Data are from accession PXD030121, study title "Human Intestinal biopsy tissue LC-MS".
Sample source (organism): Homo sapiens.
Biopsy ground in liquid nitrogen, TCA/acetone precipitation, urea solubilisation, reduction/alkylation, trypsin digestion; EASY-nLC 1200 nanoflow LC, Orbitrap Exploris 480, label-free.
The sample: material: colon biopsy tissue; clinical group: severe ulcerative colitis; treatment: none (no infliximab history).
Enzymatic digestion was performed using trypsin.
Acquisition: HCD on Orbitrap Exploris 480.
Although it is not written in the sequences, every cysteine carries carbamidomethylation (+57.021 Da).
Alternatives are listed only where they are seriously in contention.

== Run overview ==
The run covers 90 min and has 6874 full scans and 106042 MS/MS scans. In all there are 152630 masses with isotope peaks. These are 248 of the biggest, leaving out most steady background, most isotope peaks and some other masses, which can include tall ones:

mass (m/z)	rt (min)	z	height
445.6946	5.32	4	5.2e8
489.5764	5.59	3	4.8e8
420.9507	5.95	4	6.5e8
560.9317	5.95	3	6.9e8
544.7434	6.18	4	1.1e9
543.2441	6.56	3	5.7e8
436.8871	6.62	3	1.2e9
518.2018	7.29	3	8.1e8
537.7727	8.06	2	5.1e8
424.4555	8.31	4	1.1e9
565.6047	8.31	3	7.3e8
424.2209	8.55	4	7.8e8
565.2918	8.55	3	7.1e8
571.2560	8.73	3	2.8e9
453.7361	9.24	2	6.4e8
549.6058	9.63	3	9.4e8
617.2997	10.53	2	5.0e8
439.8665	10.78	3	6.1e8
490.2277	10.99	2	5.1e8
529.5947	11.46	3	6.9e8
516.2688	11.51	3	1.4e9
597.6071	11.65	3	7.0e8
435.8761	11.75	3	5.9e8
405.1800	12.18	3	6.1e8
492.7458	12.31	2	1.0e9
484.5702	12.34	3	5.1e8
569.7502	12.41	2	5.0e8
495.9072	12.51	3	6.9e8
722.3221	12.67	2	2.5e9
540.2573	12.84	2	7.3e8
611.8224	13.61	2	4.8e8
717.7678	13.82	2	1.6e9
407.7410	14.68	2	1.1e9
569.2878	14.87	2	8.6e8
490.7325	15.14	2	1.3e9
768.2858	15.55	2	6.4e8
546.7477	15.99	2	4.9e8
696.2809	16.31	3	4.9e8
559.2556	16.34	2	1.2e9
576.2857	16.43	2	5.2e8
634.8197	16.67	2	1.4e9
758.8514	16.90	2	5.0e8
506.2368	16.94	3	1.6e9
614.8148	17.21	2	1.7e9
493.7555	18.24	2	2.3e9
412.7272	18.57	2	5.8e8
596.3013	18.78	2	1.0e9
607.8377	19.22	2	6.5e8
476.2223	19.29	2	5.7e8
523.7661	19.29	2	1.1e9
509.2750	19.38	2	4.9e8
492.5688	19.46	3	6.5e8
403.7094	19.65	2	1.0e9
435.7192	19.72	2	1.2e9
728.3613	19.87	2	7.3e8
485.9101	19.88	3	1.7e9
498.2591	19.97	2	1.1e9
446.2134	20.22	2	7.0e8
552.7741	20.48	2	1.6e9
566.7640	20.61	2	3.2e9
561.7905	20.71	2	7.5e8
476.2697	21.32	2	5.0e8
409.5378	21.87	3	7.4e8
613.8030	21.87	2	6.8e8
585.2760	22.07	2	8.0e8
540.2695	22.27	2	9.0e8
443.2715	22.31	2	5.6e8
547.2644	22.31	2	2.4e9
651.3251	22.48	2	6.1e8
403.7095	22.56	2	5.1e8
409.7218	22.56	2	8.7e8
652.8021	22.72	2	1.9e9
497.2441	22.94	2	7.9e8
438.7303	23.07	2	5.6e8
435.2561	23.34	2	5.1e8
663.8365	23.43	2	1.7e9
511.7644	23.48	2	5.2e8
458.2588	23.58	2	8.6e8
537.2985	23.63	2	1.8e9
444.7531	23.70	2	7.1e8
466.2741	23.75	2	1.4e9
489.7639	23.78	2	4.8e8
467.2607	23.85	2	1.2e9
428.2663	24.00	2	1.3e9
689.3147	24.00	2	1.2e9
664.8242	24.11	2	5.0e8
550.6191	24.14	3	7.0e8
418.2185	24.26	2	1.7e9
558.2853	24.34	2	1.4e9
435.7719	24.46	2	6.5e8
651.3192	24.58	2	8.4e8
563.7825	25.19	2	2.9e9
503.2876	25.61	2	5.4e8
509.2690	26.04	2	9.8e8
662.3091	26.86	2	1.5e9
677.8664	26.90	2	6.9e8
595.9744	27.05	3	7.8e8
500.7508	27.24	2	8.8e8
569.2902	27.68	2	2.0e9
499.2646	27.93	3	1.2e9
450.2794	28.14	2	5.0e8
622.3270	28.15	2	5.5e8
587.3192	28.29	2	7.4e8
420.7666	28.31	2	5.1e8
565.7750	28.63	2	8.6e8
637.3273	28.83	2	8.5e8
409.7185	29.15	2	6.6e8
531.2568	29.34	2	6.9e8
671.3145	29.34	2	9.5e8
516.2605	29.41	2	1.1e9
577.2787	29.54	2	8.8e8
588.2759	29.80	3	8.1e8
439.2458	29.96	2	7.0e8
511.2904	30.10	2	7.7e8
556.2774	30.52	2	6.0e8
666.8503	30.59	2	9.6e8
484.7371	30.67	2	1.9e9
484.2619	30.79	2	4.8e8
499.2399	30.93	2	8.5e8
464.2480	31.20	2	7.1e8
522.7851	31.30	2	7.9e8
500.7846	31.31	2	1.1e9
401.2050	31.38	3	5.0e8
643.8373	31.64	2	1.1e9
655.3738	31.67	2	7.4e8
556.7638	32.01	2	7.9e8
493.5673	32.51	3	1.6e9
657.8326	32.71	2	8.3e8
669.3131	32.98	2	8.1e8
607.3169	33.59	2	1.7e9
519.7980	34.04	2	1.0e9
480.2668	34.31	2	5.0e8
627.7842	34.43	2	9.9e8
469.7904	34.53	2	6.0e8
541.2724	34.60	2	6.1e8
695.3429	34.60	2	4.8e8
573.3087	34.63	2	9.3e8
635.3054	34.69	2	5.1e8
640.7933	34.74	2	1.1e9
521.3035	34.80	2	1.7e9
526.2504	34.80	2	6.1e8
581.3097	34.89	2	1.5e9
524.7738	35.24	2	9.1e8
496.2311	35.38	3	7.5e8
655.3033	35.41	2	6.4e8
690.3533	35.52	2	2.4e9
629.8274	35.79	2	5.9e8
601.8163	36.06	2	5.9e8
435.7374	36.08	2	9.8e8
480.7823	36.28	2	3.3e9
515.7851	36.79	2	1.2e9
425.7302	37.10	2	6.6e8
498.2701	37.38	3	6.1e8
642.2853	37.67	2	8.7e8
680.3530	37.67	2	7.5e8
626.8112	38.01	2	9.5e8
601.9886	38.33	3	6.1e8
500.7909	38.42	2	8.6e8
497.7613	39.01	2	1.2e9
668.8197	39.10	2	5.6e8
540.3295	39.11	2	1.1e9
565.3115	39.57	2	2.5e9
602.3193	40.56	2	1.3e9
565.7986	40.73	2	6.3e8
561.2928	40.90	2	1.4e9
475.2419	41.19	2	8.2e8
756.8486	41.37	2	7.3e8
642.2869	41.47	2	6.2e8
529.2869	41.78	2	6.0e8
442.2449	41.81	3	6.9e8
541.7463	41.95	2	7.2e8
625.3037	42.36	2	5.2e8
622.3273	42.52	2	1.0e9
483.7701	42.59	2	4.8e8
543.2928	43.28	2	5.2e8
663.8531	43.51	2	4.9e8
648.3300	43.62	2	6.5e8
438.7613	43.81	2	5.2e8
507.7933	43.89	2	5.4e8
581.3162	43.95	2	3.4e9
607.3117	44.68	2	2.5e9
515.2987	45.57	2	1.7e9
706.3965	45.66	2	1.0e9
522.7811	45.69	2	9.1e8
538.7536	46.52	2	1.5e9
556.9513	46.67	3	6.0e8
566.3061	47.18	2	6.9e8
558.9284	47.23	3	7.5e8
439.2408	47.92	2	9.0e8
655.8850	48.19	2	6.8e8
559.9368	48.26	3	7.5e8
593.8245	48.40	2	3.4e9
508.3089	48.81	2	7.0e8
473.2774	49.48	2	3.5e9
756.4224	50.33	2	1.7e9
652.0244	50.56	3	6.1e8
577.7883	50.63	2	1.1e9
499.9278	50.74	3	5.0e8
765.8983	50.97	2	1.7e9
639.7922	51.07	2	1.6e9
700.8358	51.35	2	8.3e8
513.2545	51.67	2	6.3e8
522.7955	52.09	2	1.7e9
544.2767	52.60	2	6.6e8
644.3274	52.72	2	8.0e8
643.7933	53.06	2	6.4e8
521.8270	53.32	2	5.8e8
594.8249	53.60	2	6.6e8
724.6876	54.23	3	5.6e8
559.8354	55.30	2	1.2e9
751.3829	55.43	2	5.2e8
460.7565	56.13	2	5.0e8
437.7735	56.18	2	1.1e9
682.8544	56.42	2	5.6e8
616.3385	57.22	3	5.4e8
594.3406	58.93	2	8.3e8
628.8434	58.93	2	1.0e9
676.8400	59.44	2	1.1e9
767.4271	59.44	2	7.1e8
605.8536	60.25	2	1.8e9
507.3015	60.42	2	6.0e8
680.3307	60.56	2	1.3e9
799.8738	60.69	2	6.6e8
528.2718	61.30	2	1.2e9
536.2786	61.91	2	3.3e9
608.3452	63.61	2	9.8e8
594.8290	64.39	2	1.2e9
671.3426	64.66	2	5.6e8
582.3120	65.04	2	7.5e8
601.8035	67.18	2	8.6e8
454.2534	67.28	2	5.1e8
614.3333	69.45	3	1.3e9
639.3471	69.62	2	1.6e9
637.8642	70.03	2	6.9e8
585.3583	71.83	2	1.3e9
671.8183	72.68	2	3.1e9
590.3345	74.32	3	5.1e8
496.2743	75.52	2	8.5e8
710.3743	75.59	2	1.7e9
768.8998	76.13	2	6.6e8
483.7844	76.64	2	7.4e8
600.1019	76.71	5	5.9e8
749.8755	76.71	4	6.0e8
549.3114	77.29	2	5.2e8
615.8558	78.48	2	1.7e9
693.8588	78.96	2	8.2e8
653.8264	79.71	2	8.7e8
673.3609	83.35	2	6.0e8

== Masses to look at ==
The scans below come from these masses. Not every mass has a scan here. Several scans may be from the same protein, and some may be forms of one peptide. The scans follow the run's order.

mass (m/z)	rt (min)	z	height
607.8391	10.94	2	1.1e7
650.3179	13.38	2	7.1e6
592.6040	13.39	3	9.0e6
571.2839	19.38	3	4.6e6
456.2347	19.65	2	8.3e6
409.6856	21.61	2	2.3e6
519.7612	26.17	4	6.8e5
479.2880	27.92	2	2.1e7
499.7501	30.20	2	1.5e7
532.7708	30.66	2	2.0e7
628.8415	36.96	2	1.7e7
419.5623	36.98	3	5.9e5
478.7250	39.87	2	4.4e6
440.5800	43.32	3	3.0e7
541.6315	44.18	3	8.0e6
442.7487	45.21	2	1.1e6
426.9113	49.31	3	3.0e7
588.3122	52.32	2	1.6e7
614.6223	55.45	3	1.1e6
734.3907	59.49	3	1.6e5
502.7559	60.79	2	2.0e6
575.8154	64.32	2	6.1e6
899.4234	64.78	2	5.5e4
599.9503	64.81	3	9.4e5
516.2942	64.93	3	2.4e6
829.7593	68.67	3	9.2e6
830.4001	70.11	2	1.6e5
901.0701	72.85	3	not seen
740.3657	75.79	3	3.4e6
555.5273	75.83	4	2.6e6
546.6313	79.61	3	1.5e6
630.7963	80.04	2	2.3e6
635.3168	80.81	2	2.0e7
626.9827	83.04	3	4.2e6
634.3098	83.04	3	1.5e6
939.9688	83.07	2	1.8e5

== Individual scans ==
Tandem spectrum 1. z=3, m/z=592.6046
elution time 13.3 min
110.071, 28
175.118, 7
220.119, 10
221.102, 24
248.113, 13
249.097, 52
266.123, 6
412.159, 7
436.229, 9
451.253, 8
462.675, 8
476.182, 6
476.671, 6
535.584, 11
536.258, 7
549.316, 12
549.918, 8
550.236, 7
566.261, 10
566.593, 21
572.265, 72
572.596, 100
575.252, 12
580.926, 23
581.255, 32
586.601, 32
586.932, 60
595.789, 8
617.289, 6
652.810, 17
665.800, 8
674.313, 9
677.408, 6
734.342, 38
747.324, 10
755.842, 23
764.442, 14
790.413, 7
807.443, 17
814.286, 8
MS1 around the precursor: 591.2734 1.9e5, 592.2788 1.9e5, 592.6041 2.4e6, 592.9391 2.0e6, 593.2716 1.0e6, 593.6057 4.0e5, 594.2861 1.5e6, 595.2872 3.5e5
Proposed peptide: unidentified

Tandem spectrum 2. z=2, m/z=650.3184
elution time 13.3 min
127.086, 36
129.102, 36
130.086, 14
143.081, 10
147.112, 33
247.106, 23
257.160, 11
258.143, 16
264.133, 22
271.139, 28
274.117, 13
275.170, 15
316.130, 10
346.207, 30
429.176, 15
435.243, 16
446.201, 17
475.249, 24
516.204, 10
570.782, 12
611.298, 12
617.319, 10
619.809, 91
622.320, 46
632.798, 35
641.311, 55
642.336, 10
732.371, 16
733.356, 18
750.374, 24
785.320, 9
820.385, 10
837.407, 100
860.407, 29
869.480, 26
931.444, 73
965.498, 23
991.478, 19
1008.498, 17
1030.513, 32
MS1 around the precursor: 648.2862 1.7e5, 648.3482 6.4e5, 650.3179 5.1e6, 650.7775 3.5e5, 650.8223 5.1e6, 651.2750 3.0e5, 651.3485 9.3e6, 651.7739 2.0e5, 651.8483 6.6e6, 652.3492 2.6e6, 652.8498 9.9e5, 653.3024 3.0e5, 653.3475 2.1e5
Proposed peptide: QYK[Carbamyl]SQFEAQK
Probability correct: 90%
Identified fragments: 147.112: y1+, 275.170: y2+, 346.207: y3+, 475.249: y4+, 622.320: y5+, 750.374: y6+, 837.407: y7+, 1008.498: y8+, 129.102: y1-H2O+, 130.086: y1-NH3+, 257.160: y2-H2O+, 258.143: y2-NH3+, 732.371: y6-H2O+, 820.385: y7-NH3+, 991.478: y8-NH3+, 274.117: b2-H2O+, 446.201: b3-NH3+, 264.133: a2+, 641.311: precursor-H2O++

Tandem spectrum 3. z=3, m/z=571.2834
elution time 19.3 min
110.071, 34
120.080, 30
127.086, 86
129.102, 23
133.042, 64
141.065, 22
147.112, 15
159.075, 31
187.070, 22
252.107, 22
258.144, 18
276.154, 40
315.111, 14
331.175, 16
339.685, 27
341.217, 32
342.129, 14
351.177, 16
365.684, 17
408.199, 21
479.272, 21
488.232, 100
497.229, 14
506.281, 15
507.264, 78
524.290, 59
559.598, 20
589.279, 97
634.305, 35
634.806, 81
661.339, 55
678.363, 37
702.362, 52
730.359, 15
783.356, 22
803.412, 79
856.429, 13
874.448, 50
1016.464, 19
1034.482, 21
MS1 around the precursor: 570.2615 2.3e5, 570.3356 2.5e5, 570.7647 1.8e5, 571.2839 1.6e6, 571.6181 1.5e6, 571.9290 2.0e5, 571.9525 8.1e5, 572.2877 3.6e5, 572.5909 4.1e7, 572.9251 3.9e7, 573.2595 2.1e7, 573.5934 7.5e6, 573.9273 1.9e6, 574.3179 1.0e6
Proposed peptide: HNVGVK[Carbamyl]CATITPDEK
Probability correct: 90%
Identified fragments: 147.112: y1+, 276.154: y2+, 488.232: y4+, 589.279: y5+, 702.362: y6+, 803.412: y7+, 874.448: y8+, 1034.482: y9+, 252.107: b2+, 351.177: b3+, 408.199: b4+, 507.264: b5+, 678.363: b6+, 339.685: b6++, 661.339: b12++, 129.102: y1-H2O+, 258.144: y2-H2O+, 856.429: y8-H2O+, 1016.464: y9-H2O+, 331.175: b6-NH3++, 497.229: b9-NH3++, 479.272: a5+, 342.129: internal PDE, 110.071: imm H, 133.042: imm C(cam)

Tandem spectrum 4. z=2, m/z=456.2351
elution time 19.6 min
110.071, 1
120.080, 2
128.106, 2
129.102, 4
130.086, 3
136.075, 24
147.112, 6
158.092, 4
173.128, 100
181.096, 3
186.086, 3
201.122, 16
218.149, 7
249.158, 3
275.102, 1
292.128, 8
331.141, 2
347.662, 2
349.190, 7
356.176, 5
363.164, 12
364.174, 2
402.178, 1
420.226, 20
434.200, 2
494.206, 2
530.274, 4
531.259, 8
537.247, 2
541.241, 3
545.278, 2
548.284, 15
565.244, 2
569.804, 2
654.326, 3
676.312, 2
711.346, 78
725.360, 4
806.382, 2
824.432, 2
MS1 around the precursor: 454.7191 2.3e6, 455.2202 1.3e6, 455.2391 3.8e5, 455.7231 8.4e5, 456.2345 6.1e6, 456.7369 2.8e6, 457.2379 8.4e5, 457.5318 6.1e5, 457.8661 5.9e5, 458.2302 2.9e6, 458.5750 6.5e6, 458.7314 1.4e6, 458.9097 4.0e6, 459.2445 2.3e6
Proposed peptide: SLYQAMAK
Probability correct: 99%
Identified fragments: 147.112: y1+, 218.149: y2+, 349.190: y3+, 420.226: y4+, 548.284: y5+, 711.346: y6+, 356.176: y6++, 824.432: y7+, 201.122: b2+, 129.102: y1-H2O+, 130.086: y1-NH3+, 531.259: y5-NH3+, 347.662: y6-NH3++, 676.312: b6-H2O+, 173.128: a2+, 292.128: internal YQ, 331.141: internal QAM, 363.164: internal YQA, 402.178: internal QAMA, 494.206: internal YQAM, 136.075: imm Y

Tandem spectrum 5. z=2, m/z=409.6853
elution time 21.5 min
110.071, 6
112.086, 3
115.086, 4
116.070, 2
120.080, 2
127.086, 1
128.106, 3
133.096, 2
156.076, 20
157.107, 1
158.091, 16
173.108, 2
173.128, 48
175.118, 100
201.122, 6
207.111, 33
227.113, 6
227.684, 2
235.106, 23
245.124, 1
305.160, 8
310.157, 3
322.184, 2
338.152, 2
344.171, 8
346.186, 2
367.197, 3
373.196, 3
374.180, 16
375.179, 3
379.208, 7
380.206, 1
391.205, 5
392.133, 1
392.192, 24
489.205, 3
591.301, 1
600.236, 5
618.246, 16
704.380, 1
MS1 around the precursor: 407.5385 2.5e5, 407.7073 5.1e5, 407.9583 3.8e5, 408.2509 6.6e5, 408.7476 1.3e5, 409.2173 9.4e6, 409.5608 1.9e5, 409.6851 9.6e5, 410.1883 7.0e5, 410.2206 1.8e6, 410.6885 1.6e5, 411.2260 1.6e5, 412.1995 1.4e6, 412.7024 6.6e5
Proposed peptide: SIEDFAH
Probability correct: 99%
Identified fragments: 156.076: y1+, 227.113: y2+, 374.180: y3+, 489.205: y4+, 618.246: y5+, 201.122: b2+, 600.236: y5-H2O+, 173.128: a2+, 110.071: imm H, 120.080: imm F

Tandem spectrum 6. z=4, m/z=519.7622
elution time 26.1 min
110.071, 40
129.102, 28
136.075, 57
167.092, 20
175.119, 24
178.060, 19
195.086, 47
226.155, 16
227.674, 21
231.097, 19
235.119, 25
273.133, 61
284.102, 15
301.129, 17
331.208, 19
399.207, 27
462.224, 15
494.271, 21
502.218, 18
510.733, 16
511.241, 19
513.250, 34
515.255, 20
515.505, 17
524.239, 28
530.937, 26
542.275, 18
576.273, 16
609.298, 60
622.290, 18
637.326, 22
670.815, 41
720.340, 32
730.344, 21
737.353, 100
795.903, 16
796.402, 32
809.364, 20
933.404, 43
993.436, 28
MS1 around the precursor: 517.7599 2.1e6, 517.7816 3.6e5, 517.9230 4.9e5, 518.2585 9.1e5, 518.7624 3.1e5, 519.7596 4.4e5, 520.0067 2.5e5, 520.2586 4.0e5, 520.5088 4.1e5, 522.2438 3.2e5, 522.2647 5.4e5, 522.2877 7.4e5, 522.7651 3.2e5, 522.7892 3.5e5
Proposed peptide: GHTEVIVPHLTESYNSHR
Probability correct: 99%
Identified fragments: 175.119: y1+, 399.207: y3+, 513.250: y4+, 993.436: y8+, 622.290: y10++, 670.815: y11++, 195.086: b2+, 524.239: b5+, 637.326: b6+, 167.092: a2+, 515.255: precursor-H2O++++, 515.505: precursor-NH3++++, 110.071: imm H, 136.075: imm Y
Another precursor seems to contribute: NWQDYGVR, 2+, precursor 519.24. Ions: 301.129: b2+, 331.208: y3+, 494.271: y4+, 609.298: y5+, 737.353: y6+

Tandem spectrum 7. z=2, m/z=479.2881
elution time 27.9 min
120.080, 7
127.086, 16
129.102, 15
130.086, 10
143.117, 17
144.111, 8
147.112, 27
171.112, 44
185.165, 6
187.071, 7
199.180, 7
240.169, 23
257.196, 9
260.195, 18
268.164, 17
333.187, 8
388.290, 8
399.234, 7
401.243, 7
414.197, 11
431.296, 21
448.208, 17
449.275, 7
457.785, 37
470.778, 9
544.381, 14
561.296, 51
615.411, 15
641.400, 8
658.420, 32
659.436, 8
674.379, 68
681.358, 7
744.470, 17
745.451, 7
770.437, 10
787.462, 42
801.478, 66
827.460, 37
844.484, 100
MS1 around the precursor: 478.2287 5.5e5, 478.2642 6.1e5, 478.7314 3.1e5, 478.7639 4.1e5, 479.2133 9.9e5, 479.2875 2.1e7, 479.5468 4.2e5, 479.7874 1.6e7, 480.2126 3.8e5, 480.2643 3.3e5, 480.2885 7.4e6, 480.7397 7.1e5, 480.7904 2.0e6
Proposed peptide: LGENLK[Carbamyl]IK
Probability correct: 90%
Identified fragments: 147.112: y1+, 260.195: y2+, 431.296: y3+, 544.381: y4+, 658.420: y5+, 787.462: y6+, 844.484: y7+, 171.112: b2+, 414.197: b4+, 129.102: y1-H2O+, 130.086: y1-NH3+, 641.400: y5-NH3+, 770.437: y6-NH3+, 827.460: y7-NH3+, 681.358: b6-NH3+, 143.117: a2+, 470.778: precursor-NH3++, 187.071: internal GE, 399.234: internal NLK[Carbamyl]

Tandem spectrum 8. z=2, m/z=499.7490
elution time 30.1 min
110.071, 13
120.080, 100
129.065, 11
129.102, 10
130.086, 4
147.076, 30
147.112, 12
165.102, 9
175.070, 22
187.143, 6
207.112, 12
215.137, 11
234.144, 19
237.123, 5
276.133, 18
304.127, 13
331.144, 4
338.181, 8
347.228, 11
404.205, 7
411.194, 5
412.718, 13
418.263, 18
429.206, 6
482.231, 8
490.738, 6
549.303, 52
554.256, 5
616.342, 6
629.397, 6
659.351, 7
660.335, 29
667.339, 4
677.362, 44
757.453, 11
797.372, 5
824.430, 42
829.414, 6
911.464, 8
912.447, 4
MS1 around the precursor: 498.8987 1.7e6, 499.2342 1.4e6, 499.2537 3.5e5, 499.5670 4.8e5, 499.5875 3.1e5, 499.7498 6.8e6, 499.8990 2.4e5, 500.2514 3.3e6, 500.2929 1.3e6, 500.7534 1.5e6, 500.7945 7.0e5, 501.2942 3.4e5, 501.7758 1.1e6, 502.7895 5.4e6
Proposed peptide: SSFQMALSK
Probability correct: 99%
Identified fragments: 147.112: y1+, 234.144: y2+, 347.228: y3+, 418.263: y4+, 549.303: y5+, 677.362: y6+, 824.430: y7+, 412.718: y7++, 911.464: y8+, 175.070: b2+, 129.102: y1-H2O+, 130.086: y1-NH3+, 659.351: y6-H2O+, 660.335: y6-NH3+, 404.205: y7-NH3++, 304.127: b3-H2O+, 147.076: a2+, 276.133: internal FQ, 331.144: internal QMA, 120.080: imm F

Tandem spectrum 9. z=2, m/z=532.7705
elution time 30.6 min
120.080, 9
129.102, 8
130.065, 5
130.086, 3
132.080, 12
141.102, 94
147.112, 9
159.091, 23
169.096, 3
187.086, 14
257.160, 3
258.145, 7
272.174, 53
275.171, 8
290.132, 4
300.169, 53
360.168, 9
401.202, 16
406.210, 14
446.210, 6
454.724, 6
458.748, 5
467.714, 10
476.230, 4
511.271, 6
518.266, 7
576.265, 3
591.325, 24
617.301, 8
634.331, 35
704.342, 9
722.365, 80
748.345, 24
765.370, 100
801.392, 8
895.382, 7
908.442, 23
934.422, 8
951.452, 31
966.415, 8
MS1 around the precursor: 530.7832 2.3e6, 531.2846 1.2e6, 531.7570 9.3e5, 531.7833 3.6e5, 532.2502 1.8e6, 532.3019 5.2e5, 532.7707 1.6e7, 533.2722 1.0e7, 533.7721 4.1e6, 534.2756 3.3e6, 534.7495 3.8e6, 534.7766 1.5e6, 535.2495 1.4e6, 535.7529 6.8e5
Proposed peptide: IWMGK[Carbamyl]MQK
Probability correct: 90%
Identified fragments: 147.112: y1+, 275.171: y2+, 406.210: y3+, 634.331: y5+, 765.370: y6+, 951.452: y7+, 476.230: y7++, 300.169: b2+, 129.102: y1-H2O+, 130.086: y1-NH3+, 257.160: y2-H2O+, 258.145: y2-NH3+, 617.301: y5-NH3+, 748.345: y6-NH3+, 934.422: y7-NH3+, 467.714: y7-NH3++, 272.174: a2+, 360.168: internal MGK[Carbamyl], 159.091: imm W

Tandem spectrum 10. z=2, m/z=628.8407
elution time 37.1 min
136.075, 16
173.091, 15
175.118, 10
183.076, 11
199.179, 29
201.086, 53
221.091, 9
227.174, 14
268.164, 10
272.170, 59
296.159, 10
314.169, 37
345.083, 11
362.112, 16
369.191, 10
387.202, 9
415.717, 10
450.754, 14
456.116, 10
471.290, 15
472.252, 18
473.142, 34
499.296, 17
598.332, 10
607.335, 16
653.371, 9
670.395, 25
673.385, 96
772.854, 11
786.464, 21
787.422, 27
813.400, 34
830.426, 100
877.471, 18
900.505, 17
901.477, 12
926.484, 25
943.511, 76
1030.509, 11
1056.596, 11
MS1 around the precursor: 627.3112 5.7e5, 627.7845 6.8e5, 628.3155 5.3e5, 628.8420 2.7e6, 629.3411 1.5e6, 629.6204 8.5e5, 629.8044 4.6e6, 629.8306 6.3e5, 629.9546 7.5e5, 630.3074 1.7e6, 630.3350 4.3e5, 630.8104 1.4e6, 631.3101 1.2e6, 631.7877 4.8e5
Proposed peptide: EAIICK[Carbamyl]NIPR
Probability correct: 90%
Identified fragments: 175.118: y1+, 272.170: y2+, 499.296: y4+, 670.395: y5+, 830.426: y6+, 415.717: y6++, 943.511: y7+, 1056.596: y8+, 201.086: b2+, 314.169: b3+, 653.371: y5-NH3+, 813.400: y6-NH3+, 926.484: y7-NH3+, 183.076: b2-H2O+, 296.159: b3-H2O+, 173.091: a2+, 199.179: internal II-CO, 227.174: internal II, 387.202: internal IIC

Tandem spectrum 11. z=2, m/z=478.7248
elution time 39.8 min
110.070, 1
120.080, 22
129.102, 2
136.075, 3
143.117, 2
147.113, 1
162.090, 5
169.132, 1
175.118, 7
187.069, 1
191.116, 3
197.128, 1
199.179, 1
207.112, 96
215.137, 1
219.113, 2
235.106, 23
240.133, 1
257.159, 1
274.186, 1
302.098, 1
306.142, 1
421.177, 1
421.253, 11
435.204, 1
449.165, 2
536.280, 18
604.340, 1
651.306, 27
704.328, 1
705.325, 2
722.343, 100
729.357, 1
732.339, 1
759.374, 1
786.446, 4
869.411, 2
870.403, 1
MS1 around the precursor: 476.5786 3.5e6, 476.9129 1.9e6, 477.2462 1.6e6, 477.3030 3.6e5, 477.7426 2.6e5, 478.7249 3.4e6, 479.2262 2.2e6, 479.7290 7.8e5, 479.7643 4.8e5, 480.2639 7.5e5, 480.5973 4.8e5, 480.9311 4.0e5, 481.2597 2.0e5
Proposed peptide: SFADDFVR
Probability correct: 99%
Identified fragments: 175.118: y1+, 274.186: y2+, 421.253: y3+, 536.280: y4+, 651.306: y5+, 722.343: y6+, 869.411: y7+, 435.204: y7++, 235.106: b2+, 306.142: b3+, 257.159: y2-NH3+, 704.328: y6-H2O+, 207.112: a2+, 187.069: internal AD, 191.116: internal FA-CO, 219.113: internal FA, 302.098: internal ADD, 449.165: internal FADD, 120.080: imm F

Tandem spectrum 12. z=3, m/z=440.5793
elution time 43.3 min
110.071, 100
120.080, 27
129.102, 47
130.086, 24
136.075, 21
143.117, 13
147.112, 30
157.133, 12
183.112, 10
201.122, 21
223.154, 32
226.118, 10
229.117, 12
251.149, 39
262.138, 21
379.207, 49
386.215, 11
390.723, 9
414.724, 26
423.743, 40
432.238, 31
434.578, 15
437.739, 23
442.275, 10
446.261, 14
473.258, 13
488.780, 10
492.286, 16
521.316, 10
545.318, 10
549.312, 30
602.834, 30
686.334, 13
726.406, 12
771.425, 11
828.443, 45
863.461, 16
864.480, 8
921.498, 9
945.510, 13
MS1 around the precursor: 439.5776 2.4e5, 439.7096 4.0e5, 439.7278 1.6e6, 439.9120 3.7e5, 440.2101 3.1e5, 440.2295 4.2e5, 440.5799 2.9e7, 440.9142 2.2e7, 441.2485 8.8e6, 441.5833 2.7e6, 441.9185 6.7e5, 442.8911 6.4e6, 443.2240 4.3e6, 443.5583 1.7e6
Proposed peptide: HLAGLGLT[Dehydrated]EAIDK
Probability correct: 60%
Lower-ranked matches: HLAGLGLTE[Dehydrated]AIDK - 25%
Identified fragments for the first candidate: 147.112: y1+, 262.138: y2+, 446.261: y4+, 771.425: y7+, 386.215: y7++, 828.443: y8+, 414.724: y8++, 251.149: b2+, 379.207: b4+, 492.286: b5+, 549.312: b6+, 437.739: b9++, 945.510: b10+, 473.258: b10++, 129.102: y1-H2O+, 130.086: y1-NH3+, 223.154: a2+, 521.316: a6+, 434.578: precursor-H2O+++, 201.122: internal ID-CO, 229.117: internal ID, 110.071: imm H

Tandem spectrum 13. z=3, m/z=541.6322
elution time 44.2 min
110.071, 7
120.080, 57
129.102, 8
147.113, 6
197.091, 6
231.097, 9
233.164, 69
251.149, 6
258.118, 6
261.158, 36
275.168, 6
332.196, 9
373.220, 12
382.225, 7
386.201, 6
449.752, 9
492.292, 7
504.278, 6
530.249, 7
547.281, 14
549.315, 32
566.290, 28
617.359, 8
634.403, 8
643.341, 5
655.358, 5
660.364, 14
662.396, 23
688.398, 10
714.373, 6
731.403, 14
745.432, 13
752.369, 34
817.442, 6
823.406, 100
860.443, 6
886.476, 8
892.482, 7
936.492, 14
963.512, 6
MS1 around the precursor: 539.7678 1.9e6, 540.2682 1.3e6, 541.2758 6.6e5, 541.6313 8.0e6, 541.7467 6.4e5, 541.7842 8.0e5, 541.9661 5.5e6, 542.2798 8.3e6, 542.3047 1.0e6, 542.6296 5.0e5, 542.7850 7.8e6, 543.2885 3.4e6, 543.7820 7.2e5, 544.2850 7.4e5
Proposed peptide: HLAGLGLTEAIDK[Carbamyl]NK
Probability correct: 90%
Identified fragments: 147.113: y1+, 261.158: y2+, 547.281: y4+, 660.364: y5+, 731.403: y6+, 860.443: y7+, 251.149: b2+, 492.292: b5+, 549.315: b6+, 662.396: b7+, 382.225: b8++, 892.482: b9+, 963.512: b10+, 129.102: y1-H2O+, 530.249: y4-NH3+, 643.341: y5-NH3+, 714.373: y6-NH3+, 745.432: b8-H2O+, 373.220: b8-H2O++, 634.403: a7+, 110.071: imm H

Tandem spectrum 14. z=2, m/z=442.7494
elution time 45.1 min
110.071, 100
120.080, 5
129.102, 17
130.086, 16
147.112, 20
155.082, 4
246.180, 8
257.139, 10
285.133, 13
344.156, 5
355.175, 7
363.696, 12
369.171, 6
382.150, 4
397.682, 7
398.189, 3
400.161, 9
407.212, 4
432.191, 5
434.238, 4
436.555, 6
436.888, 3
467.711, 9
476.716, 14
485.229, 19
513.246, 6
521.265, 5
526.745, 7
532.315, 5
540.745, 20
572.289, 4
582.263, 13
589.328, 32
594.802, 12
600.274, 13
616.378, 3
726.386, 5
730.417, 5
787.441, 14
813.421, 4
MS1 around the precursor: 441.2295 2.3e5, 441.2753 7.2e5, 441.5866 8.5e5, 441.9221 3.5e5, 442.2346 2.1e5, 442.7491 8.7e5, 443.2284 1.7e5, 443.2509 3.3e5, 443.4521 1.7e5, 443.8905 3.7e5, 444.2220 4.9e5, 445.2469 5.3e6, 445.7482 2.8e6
Proposed peptide: PGNQVTLR
Probability correct: 65%
Identified fragments: 616.378: y5+, 730.417: y6+, 787.441: y7+, 155.082: b2+, 434.238: precursor-NH3++

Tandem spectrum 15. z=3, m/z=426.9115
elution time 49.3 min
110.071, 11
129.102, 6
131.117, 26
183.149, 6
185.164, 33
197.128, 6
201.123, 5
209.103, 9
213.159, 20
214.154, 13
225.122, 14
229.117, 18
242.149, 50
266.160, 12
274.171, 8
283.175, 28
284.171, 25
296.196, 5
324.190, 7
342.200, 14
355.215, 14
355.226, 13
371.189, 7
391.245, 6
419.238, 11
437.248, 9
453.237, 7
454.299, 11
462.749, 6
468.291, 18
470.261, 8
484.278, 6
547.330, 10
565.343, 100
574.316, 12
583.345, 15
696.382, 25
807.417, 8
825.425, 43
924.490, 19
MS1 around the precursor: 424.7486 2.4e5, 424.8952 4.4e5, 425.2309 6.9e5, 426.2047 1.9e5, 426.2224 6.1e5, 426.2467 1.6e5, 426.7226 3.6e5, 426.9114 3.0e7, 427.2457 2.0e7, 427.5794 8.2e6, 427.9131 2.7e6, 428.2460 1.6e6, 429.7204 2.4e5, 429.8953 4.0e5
Proposed peptide: LQIVEMPLAHK
Probability correct: 99%
Identified fragments: 284.171: y2+, 468.291: y4+, 565.343: y5+, 283.175: y5++, 696.382: y6+, 825.425: y7+, 924.490: y8+, 462.749: y8++, 242.149: b2+, 454.299: b4+, 583.345: b5+, 129.102: y1-H2O+, 266.160: y2-H2O+, 807.417: y7-H2O+, 574.316: y10-H2O++, 225.122: b2-NH3+, 214.154: a2+, 185.164: internal IV-CO, 201.123: internal VE-CO, 209.103: internal AH, 213.159: internal IV, 229.117: internal VE, 324.190: internal IVE-H2O, 342.200: internal IVE, 419.238: internal PLAH, 470.261: internal QIVE, 110.071: imm H

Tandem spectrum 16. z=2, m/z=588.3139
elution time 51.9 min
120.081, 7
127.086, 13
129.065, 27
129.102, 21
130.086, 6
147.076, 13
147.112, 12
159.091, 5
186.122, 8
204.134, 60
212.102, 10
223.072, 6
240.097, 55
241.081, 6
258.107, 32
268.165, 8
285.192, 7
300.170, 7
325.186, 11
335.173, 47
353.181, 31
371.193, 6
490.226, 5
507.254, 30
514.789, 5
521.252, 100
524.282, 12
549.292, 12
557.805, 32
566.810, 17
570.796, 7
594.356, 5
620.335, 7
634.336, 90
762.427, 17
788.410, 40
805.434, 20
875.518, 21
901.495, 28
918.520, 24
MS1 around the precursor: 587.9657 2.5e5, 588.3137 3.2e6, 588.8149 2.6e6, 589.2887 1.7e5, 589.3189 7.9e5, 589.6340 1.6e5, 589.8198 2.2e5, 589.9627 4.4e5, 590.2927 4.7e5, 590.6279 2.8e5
Proposed peptide: EQLK[Carbamyl]IWMGK
Probability correct: 90%
Identified fragments: 147.112: y1+, 204.134: y2+, 335.173: y3+, 521.252: y4+, 634.336: y5+, 805.434: y6+, 918.520: y7+, 258.107: b2+, 371.193: b3+, 129.102: y1-H2O+, 130.086: y1-NH3+, 186.122: y2-H2O+, 788.410: y6-NH3+, 901.495: y7-NH3+, 240.097: b2-H2O+, 241.081: b2-NH3+, 353.181: b3-H2O+, 524.282: b4-H2O+, 285.192: internal LK[Carbamyl], 300.170: internal IW, 159.091: imm W

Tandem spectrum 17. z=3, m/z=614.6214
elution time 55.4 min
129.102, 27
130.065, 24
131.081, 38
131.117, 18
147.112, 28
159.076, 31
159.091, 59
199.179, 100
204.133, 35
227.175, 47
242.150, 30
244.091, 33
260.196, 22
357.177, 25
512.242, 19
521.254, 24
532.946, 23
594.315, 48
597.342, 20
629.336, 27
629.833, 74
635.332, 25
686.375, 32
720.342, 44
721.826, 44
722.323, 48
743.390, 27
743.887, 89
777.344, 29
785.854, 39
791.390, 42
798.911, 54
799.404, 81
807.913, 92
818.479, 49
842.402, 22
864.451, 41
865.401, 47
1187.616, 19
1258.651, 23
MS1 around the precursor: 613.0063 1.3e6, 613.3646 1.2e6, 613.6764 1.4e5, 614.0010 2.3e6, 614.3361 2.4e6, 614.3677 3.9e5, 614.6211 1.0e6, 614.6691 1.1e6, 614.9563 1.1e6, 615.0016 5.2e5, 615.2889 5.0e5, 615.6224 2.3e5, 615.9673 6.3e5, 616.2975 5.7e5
Proposed peptide: SALQSINEWAAQTTDGK with a sodium ion in place of a proton (+21.982 Da); the site is not settled
Probability correct: 90%
Identified fragments: 147.112: y1+, 204.133: y2+, 521.254: y5+, 720.342: y7+, 791.390: y8+, 721.826: y13++, 785.854: y14++, 842.402: y15++, 159.076: b2+, 865.401: b8+, 129.102: y1-H2O+, 777.344: y14-NH3++, 131.081: a2+, 159.091: imm W, 722.323: y13++ isotope

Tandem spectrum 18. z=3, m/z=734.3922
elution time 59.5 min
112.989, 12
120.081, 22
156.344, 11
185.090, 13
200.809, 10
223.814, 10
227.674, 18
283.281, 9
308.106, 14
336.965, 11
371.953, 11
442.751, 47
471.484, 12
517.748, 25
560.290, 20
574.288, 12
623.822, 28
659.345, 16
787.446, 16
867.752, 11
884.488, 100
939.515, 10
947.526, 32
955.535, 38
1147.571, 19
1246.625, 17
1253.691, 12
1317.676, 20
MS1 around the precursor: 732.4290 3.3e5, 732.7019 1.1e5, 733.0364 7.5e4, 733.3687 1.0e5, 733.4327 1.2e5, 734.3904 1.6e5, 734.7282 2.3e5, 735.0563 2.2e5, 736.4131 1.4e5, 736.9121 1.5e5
Proposed peptide: FCGTFRPAPLVAPGNQVTLR
Probability correct: 90%
Identified fragments: 787.446: y7+, 884.488: y8+, 442.751: y8++, 955.535: y9+, 947.526: y18++, 308.106: b2+, 517.748: b9++, 1147.571: b10+, 574.288: b10++, 1246.625: b11+, 623.822: b11++, 1317.676: b12+, 659.345: b12++, 120.081: imm F

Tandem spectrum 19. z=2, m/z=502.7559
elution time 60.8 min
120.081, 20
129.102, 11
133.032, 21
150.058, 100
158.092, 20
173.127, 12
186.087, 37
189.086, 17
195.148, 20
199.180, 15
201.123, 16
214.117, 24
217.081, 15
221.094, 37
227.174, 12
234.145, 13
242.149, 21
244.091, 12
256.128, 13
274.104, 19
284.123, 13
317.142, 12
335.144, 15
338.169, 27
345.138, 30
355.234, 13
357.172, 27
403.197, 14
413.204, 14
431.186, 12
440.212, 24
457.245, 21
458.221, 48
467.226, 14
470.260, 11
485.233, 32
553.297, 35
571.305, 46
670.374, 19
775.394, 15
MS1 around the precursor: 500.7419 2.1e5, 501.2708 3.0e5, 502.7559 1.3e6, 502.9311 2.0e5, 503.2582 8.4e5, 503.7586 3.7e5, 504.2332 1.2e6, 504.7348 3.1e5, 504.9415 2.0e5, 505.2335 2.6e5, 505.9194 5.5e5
Proposed peptide: TDGALLVNAM
Probability correct: 99%
Identified fragments: 150.058: y1+, 221.094: y2+, 217.081: b2+, 274.104: b3+, 345.138: b4+, 458.221: b5+, 571.305: b6+, 670.374: b7+, 440.212: b5-H2O+, 553.297: b6-H2O+, 189.086: a2+, 317.142: a4+, 158.092: internal NA-CO, 186.087: internal NA, 199.180: internal LL-CO, 214.117: internal VN, 227.174: internal LL, 242.149: internal GAL, 244.091: internal DGA, 355.234: internal GALL, 357.172: internal DGAL

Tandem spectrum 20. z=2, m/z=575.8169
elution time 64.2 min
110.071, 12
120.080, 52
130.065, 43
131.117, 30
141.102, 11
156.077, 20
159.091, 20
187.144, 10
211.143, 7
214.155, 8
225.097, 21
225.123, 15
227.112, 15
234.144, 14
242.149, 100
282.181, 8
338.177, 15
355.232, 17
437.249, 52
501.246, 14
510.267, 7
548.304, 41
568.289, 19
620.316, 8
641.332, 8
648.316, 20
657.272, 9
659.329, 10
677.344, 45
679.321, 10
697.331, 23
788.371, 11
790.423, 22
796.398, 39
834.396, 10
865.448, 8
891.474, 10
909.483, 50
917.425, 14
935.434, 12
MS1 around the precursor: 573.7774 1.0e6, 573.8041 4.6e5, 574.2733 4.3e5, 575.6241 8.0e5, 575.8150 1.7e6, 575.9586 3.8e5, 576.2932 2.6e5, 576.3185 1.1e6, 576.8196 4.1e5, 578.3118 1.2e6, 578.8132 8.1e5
Against scan 15, the neutral mass is about 128.09 Da lighter. The peaks in common include scan 15's b2+. Shifted by that mass: scan 15's y2+ to 156.077 (y1+ here), y5+ to 437.249 (y4+ here), y6+ to 568.289 (y5+ here), y7+ to 697.331 (y6+ here), y8+ to 796.398 (y7+ here).
Proposed peptide: LQIVEMPLAH
Probability correct: 99%
Identified fragments: 156.077: y1+, 227.112: y2+, 437.249: y4+, 568.289: y5+, 697.331: y6+, 796.398: y7+, 909.483: y8+, 242.149: b2+, 355.232: b3+, 679.321: y6-H2O+, 891.474: y8-H2O+, 510.267: y9-H2O++, 225.123: b2-NH3+, 214.155: a2+, 211.143: internal PL, 282.181: internal PLA, 110.071: imm H

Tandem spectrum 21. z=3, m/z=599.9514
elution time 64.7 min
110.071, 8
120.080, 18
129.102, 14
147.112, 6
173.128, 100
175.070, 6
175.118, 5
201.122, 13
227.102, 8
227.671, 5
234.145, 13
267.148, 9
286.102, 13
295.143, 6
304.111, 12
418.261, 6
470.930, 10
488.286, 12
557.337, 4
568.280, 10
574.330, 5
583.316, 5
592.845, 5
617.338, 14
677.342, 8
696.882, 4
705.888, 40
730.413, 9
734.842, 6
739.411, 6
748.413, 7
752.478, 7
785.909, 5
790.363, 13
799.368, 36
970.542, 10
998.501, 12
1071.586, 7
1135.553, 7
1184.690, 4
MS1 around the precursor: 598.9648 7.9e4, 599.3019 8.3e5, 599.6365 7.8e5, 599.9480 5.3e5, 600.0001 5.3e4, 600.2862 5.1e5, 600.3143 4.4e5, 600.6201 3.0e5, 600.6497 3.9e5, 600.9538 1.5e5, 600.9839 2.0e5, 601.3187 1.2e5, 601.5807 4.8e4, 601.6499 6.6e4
Compared with scan 8, this peptide measures about 799.35 Da heavier. Recurring here: that scan's y1+, y2+ and y4+.
Proposed peptide: SIEDFAHSSFQMALSK
Probability correct: 99%
Identified fragments: 147.112: y1+, 234.145: y2+, 418.261: y4+, 998.501: y9+, 1135.553: y10+, 568.280: y10++, 677.342: y12++, 734.842: y13++, 799.368: y14++, 201.122: b2+, 129.102: y1-H2O+, 790.363: y14-H2O++, 173.128: a2+, 175.070: internal SS, 110.071: imm H, 120.080: imm F

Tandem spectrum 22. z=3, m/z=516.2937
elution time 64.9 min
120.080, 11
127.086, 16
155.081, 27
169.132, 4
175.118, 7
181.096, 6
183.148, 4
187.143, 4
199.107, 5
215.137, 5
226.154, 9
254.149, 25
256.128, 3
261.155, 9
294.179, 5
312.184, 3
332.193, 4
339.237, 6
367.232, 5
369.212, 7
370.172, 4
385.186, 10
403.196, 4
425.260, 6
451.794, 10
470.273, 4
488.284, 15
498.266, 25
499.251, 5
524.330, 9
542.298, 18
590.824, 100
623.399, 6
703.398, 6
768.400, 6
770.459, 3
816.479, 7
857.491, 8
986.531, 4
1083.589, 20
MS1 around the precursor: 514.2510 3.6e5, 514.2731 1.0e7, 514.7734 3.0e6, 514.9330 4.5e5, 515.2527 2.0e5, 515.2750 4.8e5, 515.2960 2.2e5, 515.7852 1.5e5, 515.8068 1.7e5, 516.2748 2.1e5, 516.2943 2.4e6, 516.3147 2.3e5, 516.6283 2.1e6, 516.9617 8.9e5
Proposed peptide: GPVLPPESFVVLHR
Probability correct: 99%
Identified fragments: 175.118: y1+, 425.260: y3+, 524.330: y4+, 623.399: y5+, 770.459: y6+, 857.491: y7+, 986.531: y8+, 1083.589: y9+, 542.298: y9++, 590.824: y10++, 155.081: b2+, 254.149: b3+, 367.232: b4+, 127.086: a2+, 226.154: a3+, 339.237: a4+, 120.080: imm F

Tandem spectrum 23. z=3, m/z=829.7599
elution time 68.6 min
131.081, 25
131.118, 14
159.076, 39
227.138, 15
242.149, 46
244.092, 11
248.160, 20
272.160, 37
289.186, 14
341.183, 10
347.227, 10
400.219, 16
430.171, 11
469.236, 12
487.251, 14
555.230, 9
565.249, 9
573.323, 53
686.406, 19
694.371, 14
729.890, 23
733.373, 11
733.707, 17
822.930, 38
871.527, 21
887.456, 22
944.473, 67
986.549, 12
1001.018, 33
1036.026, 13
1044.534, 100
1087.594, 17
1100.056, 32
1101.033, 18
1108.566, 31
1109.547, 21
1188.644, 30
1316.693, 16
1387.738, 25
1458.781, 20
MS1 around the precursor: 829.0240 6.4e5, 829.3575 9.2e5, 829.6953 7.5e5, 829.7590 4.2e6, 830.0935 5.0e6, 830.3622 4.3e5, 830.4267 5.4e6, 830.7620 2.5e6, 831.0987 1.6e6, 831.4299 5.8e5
Against scan 17, the neutral mass is about 645.42 Da heavier. Shared peaks include scan 17's b2+. Shifted by that mass, divided by the ion's charge: scan 17's y13++ to 1044.534 (y19++ here), y14++ to 1108.566 (y20++ here).
Proposed peptide: SALQSINEWAAQTTDGKLPEVTK
Probability correct: 99%
Identified fragments: 248.160: y2+, 347.227: y3+, 573.323: y5+, 686.406: y6+, 871.527: y8+, 986.549: y9+, 1087.594: y10+, 1188.644: y11+, 1316.693: y12+, 1387.738: y13+, 694.371: y13++, 1458.781: y14+, 729.890: y14++, 822.930: y15++, 887.456: y16++, 944.473: y17++, 1001.018: y18++, 1044.534: y19++, 1108.566: y20++, 159.076: b2+, 272.160: b3+, 400.219: b4+, 487.251: b5+, 1036.026: y19-NH3++, 1100.056: y20-NH3++, 469.236: b5-H2O+, 131.081: a2+, 242.149: internal LQ, 244.092: internal NE, 430.171: internal NEW

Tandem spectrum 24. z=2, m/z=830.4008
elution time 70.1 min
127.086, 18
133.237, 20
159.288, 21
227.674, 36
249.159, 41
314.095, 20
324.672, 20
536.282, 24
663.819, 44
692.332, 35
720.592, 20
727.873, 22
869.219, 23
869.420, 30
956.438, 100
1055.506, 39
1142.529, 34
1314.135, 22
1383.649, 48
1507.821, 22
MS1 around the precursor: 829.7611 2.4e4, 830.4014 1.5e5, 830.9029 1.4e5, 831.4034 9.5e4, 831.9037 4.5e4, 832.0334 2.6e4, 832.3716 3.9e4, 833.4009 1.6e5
Proposed peptide: LYGPSSVSFADDFVR
Probability correct: 99%
Identified fragments: 536.282: y4+, 869.420: y7+, 956.438: y8+, 1055.506: y9+, 1142.529: y10+, 663.819: y12++, 1383.649: y13+, 692.332: y13++, 249.159: a2+

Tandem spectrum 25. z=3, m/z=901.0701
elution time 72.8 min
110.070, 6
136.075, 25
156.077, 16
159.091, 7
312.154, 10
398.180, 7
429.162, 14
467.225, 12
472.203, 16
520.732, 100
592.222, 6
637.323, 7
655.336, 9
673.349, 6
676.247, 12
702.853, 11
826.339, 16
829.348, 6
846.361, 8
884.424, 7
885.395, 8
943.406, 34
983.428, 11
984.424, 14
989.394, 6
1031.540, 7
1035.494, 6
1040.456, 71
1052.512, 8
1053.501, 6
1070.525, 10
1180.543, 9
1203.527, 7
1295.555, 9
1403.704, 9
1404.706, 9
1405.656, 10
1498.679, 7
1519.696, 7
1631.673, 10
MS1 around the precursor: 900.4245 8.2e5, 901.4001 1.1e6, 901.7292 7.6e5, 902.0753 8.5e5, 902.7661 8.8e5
Proposed peptide: AQGTLTTPNWPESDYPPGISCSWH
Probability correct: 90%
Identified fragments: 156.077: y1+, 676.247: y5+, 846.361: y7+, 943.406: y8+, 472.203: y8++, 1040.456: y9+, 520.732: y9++, 1203.527: y10+, 1631.673: y14+, 673.349: b7+, 1070.525: b10+, 1498.679: b14+, 655.336: b7-H2O+, 1052.512: b10-H2O+, 1053.501: b10-NH3+, 398.180: internal PNW, 429.162: internal PESD, 592.222: internal PESDY, 110.070: imm H, 136.075: imm Y, 159.091: imm W

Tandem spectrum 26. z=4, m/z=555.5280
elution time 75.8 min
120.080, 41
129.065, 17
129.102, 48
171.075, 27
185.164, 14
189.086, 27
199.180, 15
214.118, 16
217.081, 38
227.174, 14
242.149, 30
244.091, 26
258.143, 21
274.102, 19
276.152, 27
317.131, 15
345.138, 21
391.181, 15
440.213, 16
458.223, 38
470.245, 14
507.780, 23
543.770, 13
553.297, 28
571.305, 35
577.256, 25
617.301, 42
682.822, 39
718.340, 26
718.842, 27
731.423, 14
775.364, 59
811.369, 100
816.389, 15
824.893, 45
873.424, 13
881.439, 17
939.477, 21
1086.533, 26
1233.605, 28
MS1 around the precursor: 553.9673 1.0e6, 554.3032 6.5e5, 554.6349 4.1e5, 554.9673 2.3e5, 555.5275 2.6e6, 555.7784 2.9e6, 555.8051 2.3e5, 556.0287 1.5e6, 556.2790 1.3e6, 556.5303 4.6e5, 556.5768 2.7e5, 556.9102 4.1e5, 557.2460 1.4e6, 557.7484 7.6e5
Compared with scan 19, the neutral mass is about 1214.59 Da heavier. Recurring here: scan 19's b2+, b3+, b4+, b5+ and b6+.
Proposed peptide: TDGALLVNAMFFKPHWDEK
Probability correct: 99%
Identified fragments: 276.152: y2+, 391.181: y3+, 577.256: y4+, 811.369: y6+, 939.477: y7+, 1086.533: y8+, 543.770: y8++, 1233.605: y9+, 617.301: y9++, 682.822: y10++, 718.340: y11++, 775.364: y12++, 824.893: y13++, 881.439: y14++, 217.081: b2+, 274.102: b3+, 345.138: b4+, 458.223: b5+, 571.305: b6+, 129.102: y1-H2O+, 258.143: y2-H2O+, 816.389: y13-NH3++, 440.213: b5-H2O+, 553.297: b6-H2O+, 189.086: a2+, 129.065: internal GA, 199.180: internal LL-CO, 214.118: internal VN, 227.174: internal LL, 242.149: internal GAL, 244.091: internal DGA, 120.080: imm F, 718.842: y11++ isotope

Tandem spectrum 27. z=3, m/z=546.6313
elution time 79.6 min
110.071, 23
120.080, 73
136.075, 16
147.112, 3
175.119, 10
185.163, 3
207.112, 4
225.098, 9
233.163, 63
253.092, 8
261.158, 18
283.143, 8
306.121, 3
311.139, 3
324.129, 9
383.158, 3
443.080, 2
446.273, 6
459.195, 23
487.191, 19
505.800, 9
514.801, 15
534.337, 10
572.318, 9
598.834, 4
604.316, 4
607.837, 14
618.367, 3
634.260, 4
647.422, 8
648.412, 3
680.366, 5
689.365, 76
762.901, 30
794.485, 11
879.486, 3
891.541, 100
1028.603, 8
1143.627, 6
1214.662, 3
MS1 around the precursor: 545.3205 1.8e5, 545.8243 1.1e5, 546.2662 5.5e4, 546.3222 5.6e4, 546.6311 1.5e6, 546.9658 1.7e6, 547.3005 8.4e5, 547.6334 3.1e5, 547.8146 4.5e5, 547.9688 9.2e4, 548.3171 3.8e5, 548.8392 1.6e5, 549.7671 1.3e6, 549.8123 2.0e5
Proposed peptide: LFYADHPFIFLVR
Probability correct: 99%
Identified fragments: 175.119: y1+, 534.337: y4+, 647.422: y5+, 794.485: y6+, 891.541: y7+, 446.273: y7++, 1028.603: y8+, 514.801: y8++, 1143.627: y9+, 572.318: y9++, 1214.662: y10+, 607.837: y10++, 689.365: y11++, 762.901: y12++, 261.158: b2+, 598.834: y10-H2O++, 680.366: y11-H2O++, 233.163: a2+, 225.098: internal DH-CO, 253.092: internal DH, 283.143: internal FY-CO, 311.139: internal FY, 324.129: internal ADH, 487.191: internal YADH, 618.367: internal PFIFL, 110.071: imm H, 120.080: imm F, 136.075: imm Y

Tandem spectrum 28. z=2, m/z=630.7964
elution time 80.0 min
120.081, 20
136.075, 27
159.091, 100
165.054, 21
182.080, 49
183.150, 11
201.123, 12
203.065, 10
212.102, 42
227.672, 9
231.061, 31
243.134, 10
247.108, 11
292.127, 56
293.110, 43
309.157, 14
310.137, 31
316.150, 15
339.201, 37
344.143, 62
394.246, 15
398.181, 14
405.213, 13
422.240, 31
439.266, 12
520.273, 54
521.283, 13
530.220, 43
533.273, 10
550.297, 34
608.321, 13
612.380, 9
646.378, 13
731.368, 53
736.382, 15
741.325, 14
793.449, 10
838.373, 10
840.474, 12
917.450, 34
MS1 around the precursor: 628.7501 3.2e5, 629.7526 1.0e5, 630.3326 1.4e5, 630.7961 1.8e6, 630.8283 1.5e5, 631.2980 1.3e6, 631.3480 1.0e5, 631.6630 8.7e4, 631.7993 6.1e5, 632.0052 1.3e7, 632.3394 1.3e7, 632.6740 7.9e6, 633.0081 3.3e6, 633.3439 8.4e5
Proposed peptide: DDIWPNPLQY
Probability correct: 95%
Identified fragments: 182.080: y1+, 310.137: y2+, 520.273: y4+, 731.368: y6+, 917.450: y7+, 231.061: b2+, 344.143: b3+, 530.220: b4+, 741.325: b6+, 838.373: b7+, 292.127: y2-H2O+, 293.110: y2-NH3+, 405.213: y3-H2O+, 203.065: a2+, 316.150: a3+, 212.102: internal PN, 309.157: internal PNP, 339.201: internal PLQ, 398.181: internal WPN, 422.240: internal PNPL, 550.297: internal PNPLQ, 136.075: imm Y, 159.091: imm W

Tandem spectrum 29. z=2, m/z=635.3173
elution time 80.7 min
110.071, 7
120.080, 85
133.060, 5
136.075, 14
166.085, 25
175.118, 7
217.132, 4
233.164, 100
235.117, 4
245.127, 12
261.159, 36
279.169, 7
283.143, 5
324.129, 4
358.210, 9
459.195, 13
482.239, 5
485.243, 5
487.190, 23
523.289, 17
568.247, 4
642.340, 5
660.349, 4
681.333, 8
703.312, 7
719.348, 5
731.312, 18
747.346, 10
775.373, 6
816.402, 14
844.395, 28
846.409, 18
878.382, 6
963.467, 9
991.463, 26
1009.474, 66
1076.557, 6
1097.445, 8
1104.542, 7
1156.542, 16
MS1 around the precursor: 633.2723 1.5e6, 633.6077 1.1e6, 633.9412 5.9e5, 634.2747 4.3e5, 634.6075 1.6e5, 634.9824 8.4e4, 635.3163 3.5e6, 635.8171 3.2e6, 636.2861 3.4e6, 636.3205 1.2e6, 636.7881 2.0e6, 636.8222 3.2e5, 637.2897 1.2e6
Compared with scan 27, this peptide measures about 368.25 Da lighter. The peaks in common include that scan's b2+. Shifted by that mass: scan 27's y4+ to 166.085 (y1+ here), y5+ to 279.169 (y2+ here), y7+ to 523.289 (y4+ here), y8+ to 660.349 (y5+ here), y9+ to 775.373 (y6+ here).
Proposed peptide: LFYADHPFIF
Probability correct: 99%
Identified fragments: 166.085: y1+, 279.169: y2+, 523.289: y4+, 660.349: y5+, 775.373: y6+, 846.409: y7+, 1009.474: y8+, 1156.542: y9+, 261.159: b2+, 747.346: b6+, 844.395: b7+, 991.463: b8+, 1104.542: b9+, 233.164: a2+, 719.348: a6+, 816.402: a7+, 963.467: a8+, 1076.557: a9+, 217.132: internal PF-CO, 235.117: internal HP, 245.127: internal PF, 324.129: internal ADH, 358.210: internal PFI, 487.190: internal YADH, 110.071: imm H, 120.080: imm F, 136.075: imm Y

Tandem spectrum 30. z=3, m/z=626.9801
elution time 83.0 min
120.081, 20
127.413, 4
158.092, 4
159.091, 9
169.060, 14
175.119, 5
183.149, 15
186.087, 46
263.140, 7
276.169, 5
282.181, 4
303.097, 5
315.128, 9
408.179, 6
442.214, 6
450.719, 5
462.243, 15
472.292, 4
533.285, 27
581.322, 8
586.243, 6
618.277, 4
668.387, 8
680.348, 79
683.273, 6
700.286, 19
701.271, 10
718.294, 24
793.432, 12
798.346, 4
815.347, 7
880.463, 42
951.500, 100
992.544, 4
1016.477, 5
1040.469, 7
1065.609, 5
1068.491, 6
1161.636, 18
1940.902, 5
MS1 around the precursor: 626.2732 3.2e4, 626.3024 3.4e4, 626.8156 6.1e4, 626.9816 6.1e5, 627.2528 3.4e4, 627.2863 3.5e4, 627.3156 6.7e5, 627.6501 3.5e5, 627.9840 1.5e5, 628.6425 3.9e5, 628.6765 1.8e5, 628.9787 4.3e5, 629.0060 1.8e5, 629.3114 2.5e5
Proposed peptide: GQETSTNPIASIFAWTR
Probability correct: 99%
Identified fragments: 175.119: y1+, 276.169: y2+, 462.243: y3+, 533.285: y4+, 680.348: y5+, 793.432: y6+, 880.463: y7+, 951.500: y8+, 1161.636: y10+, 581.322: y10++, 186.087: b2+, 315.128: b3+, 718.294: b7+, 815.347: b8+, 169.060: b2-NH3+, 586.243: b6-H2O+, 700.286: b7-H2O+, 701.271: b7-NH3+, 1068.491: b11-H2O+, 158.092: a2+, 282.181: internal PIA, 120.081: imm F, 159.091: imm W

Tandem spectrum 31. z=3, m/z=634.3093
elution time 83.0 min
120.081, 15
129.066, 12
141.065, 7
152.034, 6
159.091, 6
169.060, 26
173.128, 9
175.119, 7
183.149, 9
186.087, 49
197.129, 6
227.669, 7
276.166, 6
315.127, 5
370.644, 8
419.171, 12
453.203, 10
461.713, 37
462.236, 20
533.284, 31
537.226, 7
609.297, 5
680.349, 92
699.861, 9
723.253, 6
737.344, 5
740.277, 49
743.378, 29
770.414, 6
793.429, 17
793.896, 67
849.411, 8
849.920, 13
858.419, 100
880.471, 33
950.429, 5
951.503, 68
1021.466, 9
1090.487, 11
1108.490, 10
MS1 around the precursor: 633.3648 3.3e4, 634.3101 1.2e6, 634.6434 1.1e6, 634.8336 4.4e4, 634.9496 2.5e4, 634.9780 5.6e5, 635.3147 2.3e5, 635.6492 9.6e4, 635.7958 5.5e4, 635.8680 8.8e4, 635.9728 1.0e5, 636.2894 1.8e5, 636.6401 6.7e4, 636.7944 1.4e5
Proposed peptide: unknown

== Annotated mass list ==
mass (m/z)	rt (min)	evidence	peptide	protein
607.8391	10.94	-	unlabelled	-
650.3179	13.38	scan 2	QYK[Carbamyl]SQFEAQK	IDH1
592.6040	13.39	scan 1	unlabelled	-
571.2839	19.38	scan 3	HNVGVK[Carbamyl]CATITPDEK	IDH1
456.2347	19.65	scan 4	SLYQAMAK	SERPINH1
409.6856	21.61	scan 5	SIEDFAH	IDH1
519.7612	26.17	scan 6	GHTEVIVPHLTESYNSHR	UBA6
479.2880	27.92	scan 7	LGENLK[Carbamyl]IK	IDH1
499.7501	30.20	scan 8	SSFQMALSK	IDH1
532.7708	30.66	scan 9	IWMGK[Carbamyl]MQK	SERPINH1
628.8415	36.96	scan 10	EAIICK[Carbamyl]NIPR	IDH1
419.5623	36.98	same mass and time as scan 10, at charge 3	EAIICK[Carbamyl]NIPR	IDH1
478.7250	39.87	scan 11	SFADDFVR	SERPINH1
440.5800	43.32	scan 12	HLAGLGLT[Dehydrated]EAIDK (site uncertain)	SERPINH1
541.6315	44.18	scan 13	HLAGLGLTEAIDK[Carbamyl]NK	SERPINH1
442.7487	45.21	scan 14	PGNQVTLR (uncertain)	PCOLCE, if the peptide is right
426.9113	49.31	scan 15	LQIVEMPLAHK	SERPINH1
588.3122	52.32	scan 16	EQLK[Carbamyl]IWMGK	SERPINH1
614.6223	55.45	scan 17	SALQSINEWAAQTTDGK and a sodium ion in place of a proton (+21.982 Da), position not fixed by the fragments	SERPINH1
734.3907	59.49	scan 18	FCGTFRPAPLVAPGNQVTLR	PCOLCE
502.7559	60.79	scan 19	TDGALLVNAM	SERPINH1
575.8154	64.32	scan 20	LQIVEMPLAH	SERPINH1
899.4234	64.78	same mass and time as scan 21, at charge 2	SIEDFAHSSFQMALSK	IDH1
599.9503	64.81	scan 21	SIEDFAHSSFQMALSK	IDH1
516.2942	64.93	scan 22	GPVLPPESFVVLHR	PCOLCE
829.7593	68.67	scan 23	SALQSINEWAAQTTDGKLPEVTK	SERPINH1
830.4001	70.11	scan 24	LYGPSSVSFADDFVR	SERPINH1
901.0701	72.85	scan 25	AQGTLTTPNWPESDYPPGISCSWH	PCOLCE
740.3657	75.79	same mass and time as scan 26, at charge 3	TDGALLVNAMFFKPHWDEK	SERPINH1
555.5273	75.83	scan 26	TDGALLVNAMFFKPHWDEK	SERPINH1
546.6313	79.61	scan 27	LFYADHPFIFLVR	SERPINH1
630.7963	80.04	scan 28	DDIWPNPLQY	SET (or a close relative)
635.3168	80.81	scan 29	LFYADHPFIF	SERPINH1
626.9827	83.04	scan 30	GQETSTNPIASIFAWTR	IDH1
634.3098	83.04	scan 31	unlabelled	-
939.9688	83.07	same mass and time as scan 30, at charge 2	GQETSTNPIASIFAWTR	IDH1

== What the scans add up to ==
- Scans 2, 3, 5, 7, 8, 10, 21 and 30: 8 peptides of Isocitrate dehydrogenase [NADP] cytoplasmic (IDH1, O75874). These scans cover residues 67-81, 110-119, 188-203, 234-243, 322-338 and 401-408 of its 414 residues.
- Scans 4, 9, 11, 12, 13, 15, 16, 17, 19, 20, 23, 24, 26, 27 and 29: 15 peptides of Serpin H1 (SERPINH1, P50454). These scans cover residues 53-60, 134-148, 168-190, 195-213, 253-263, 288-299, 320-334 and 381-393 of its 418 residues.
- Scans 18, 22 and 25: 3 peptides of Procollagen C-endopeptidase enhancer 1 (PCOLCE, Q15113). These scans cover residues 111-130, 166-189 and 409-422 of its 449 residues. Scan 14 may belong here too.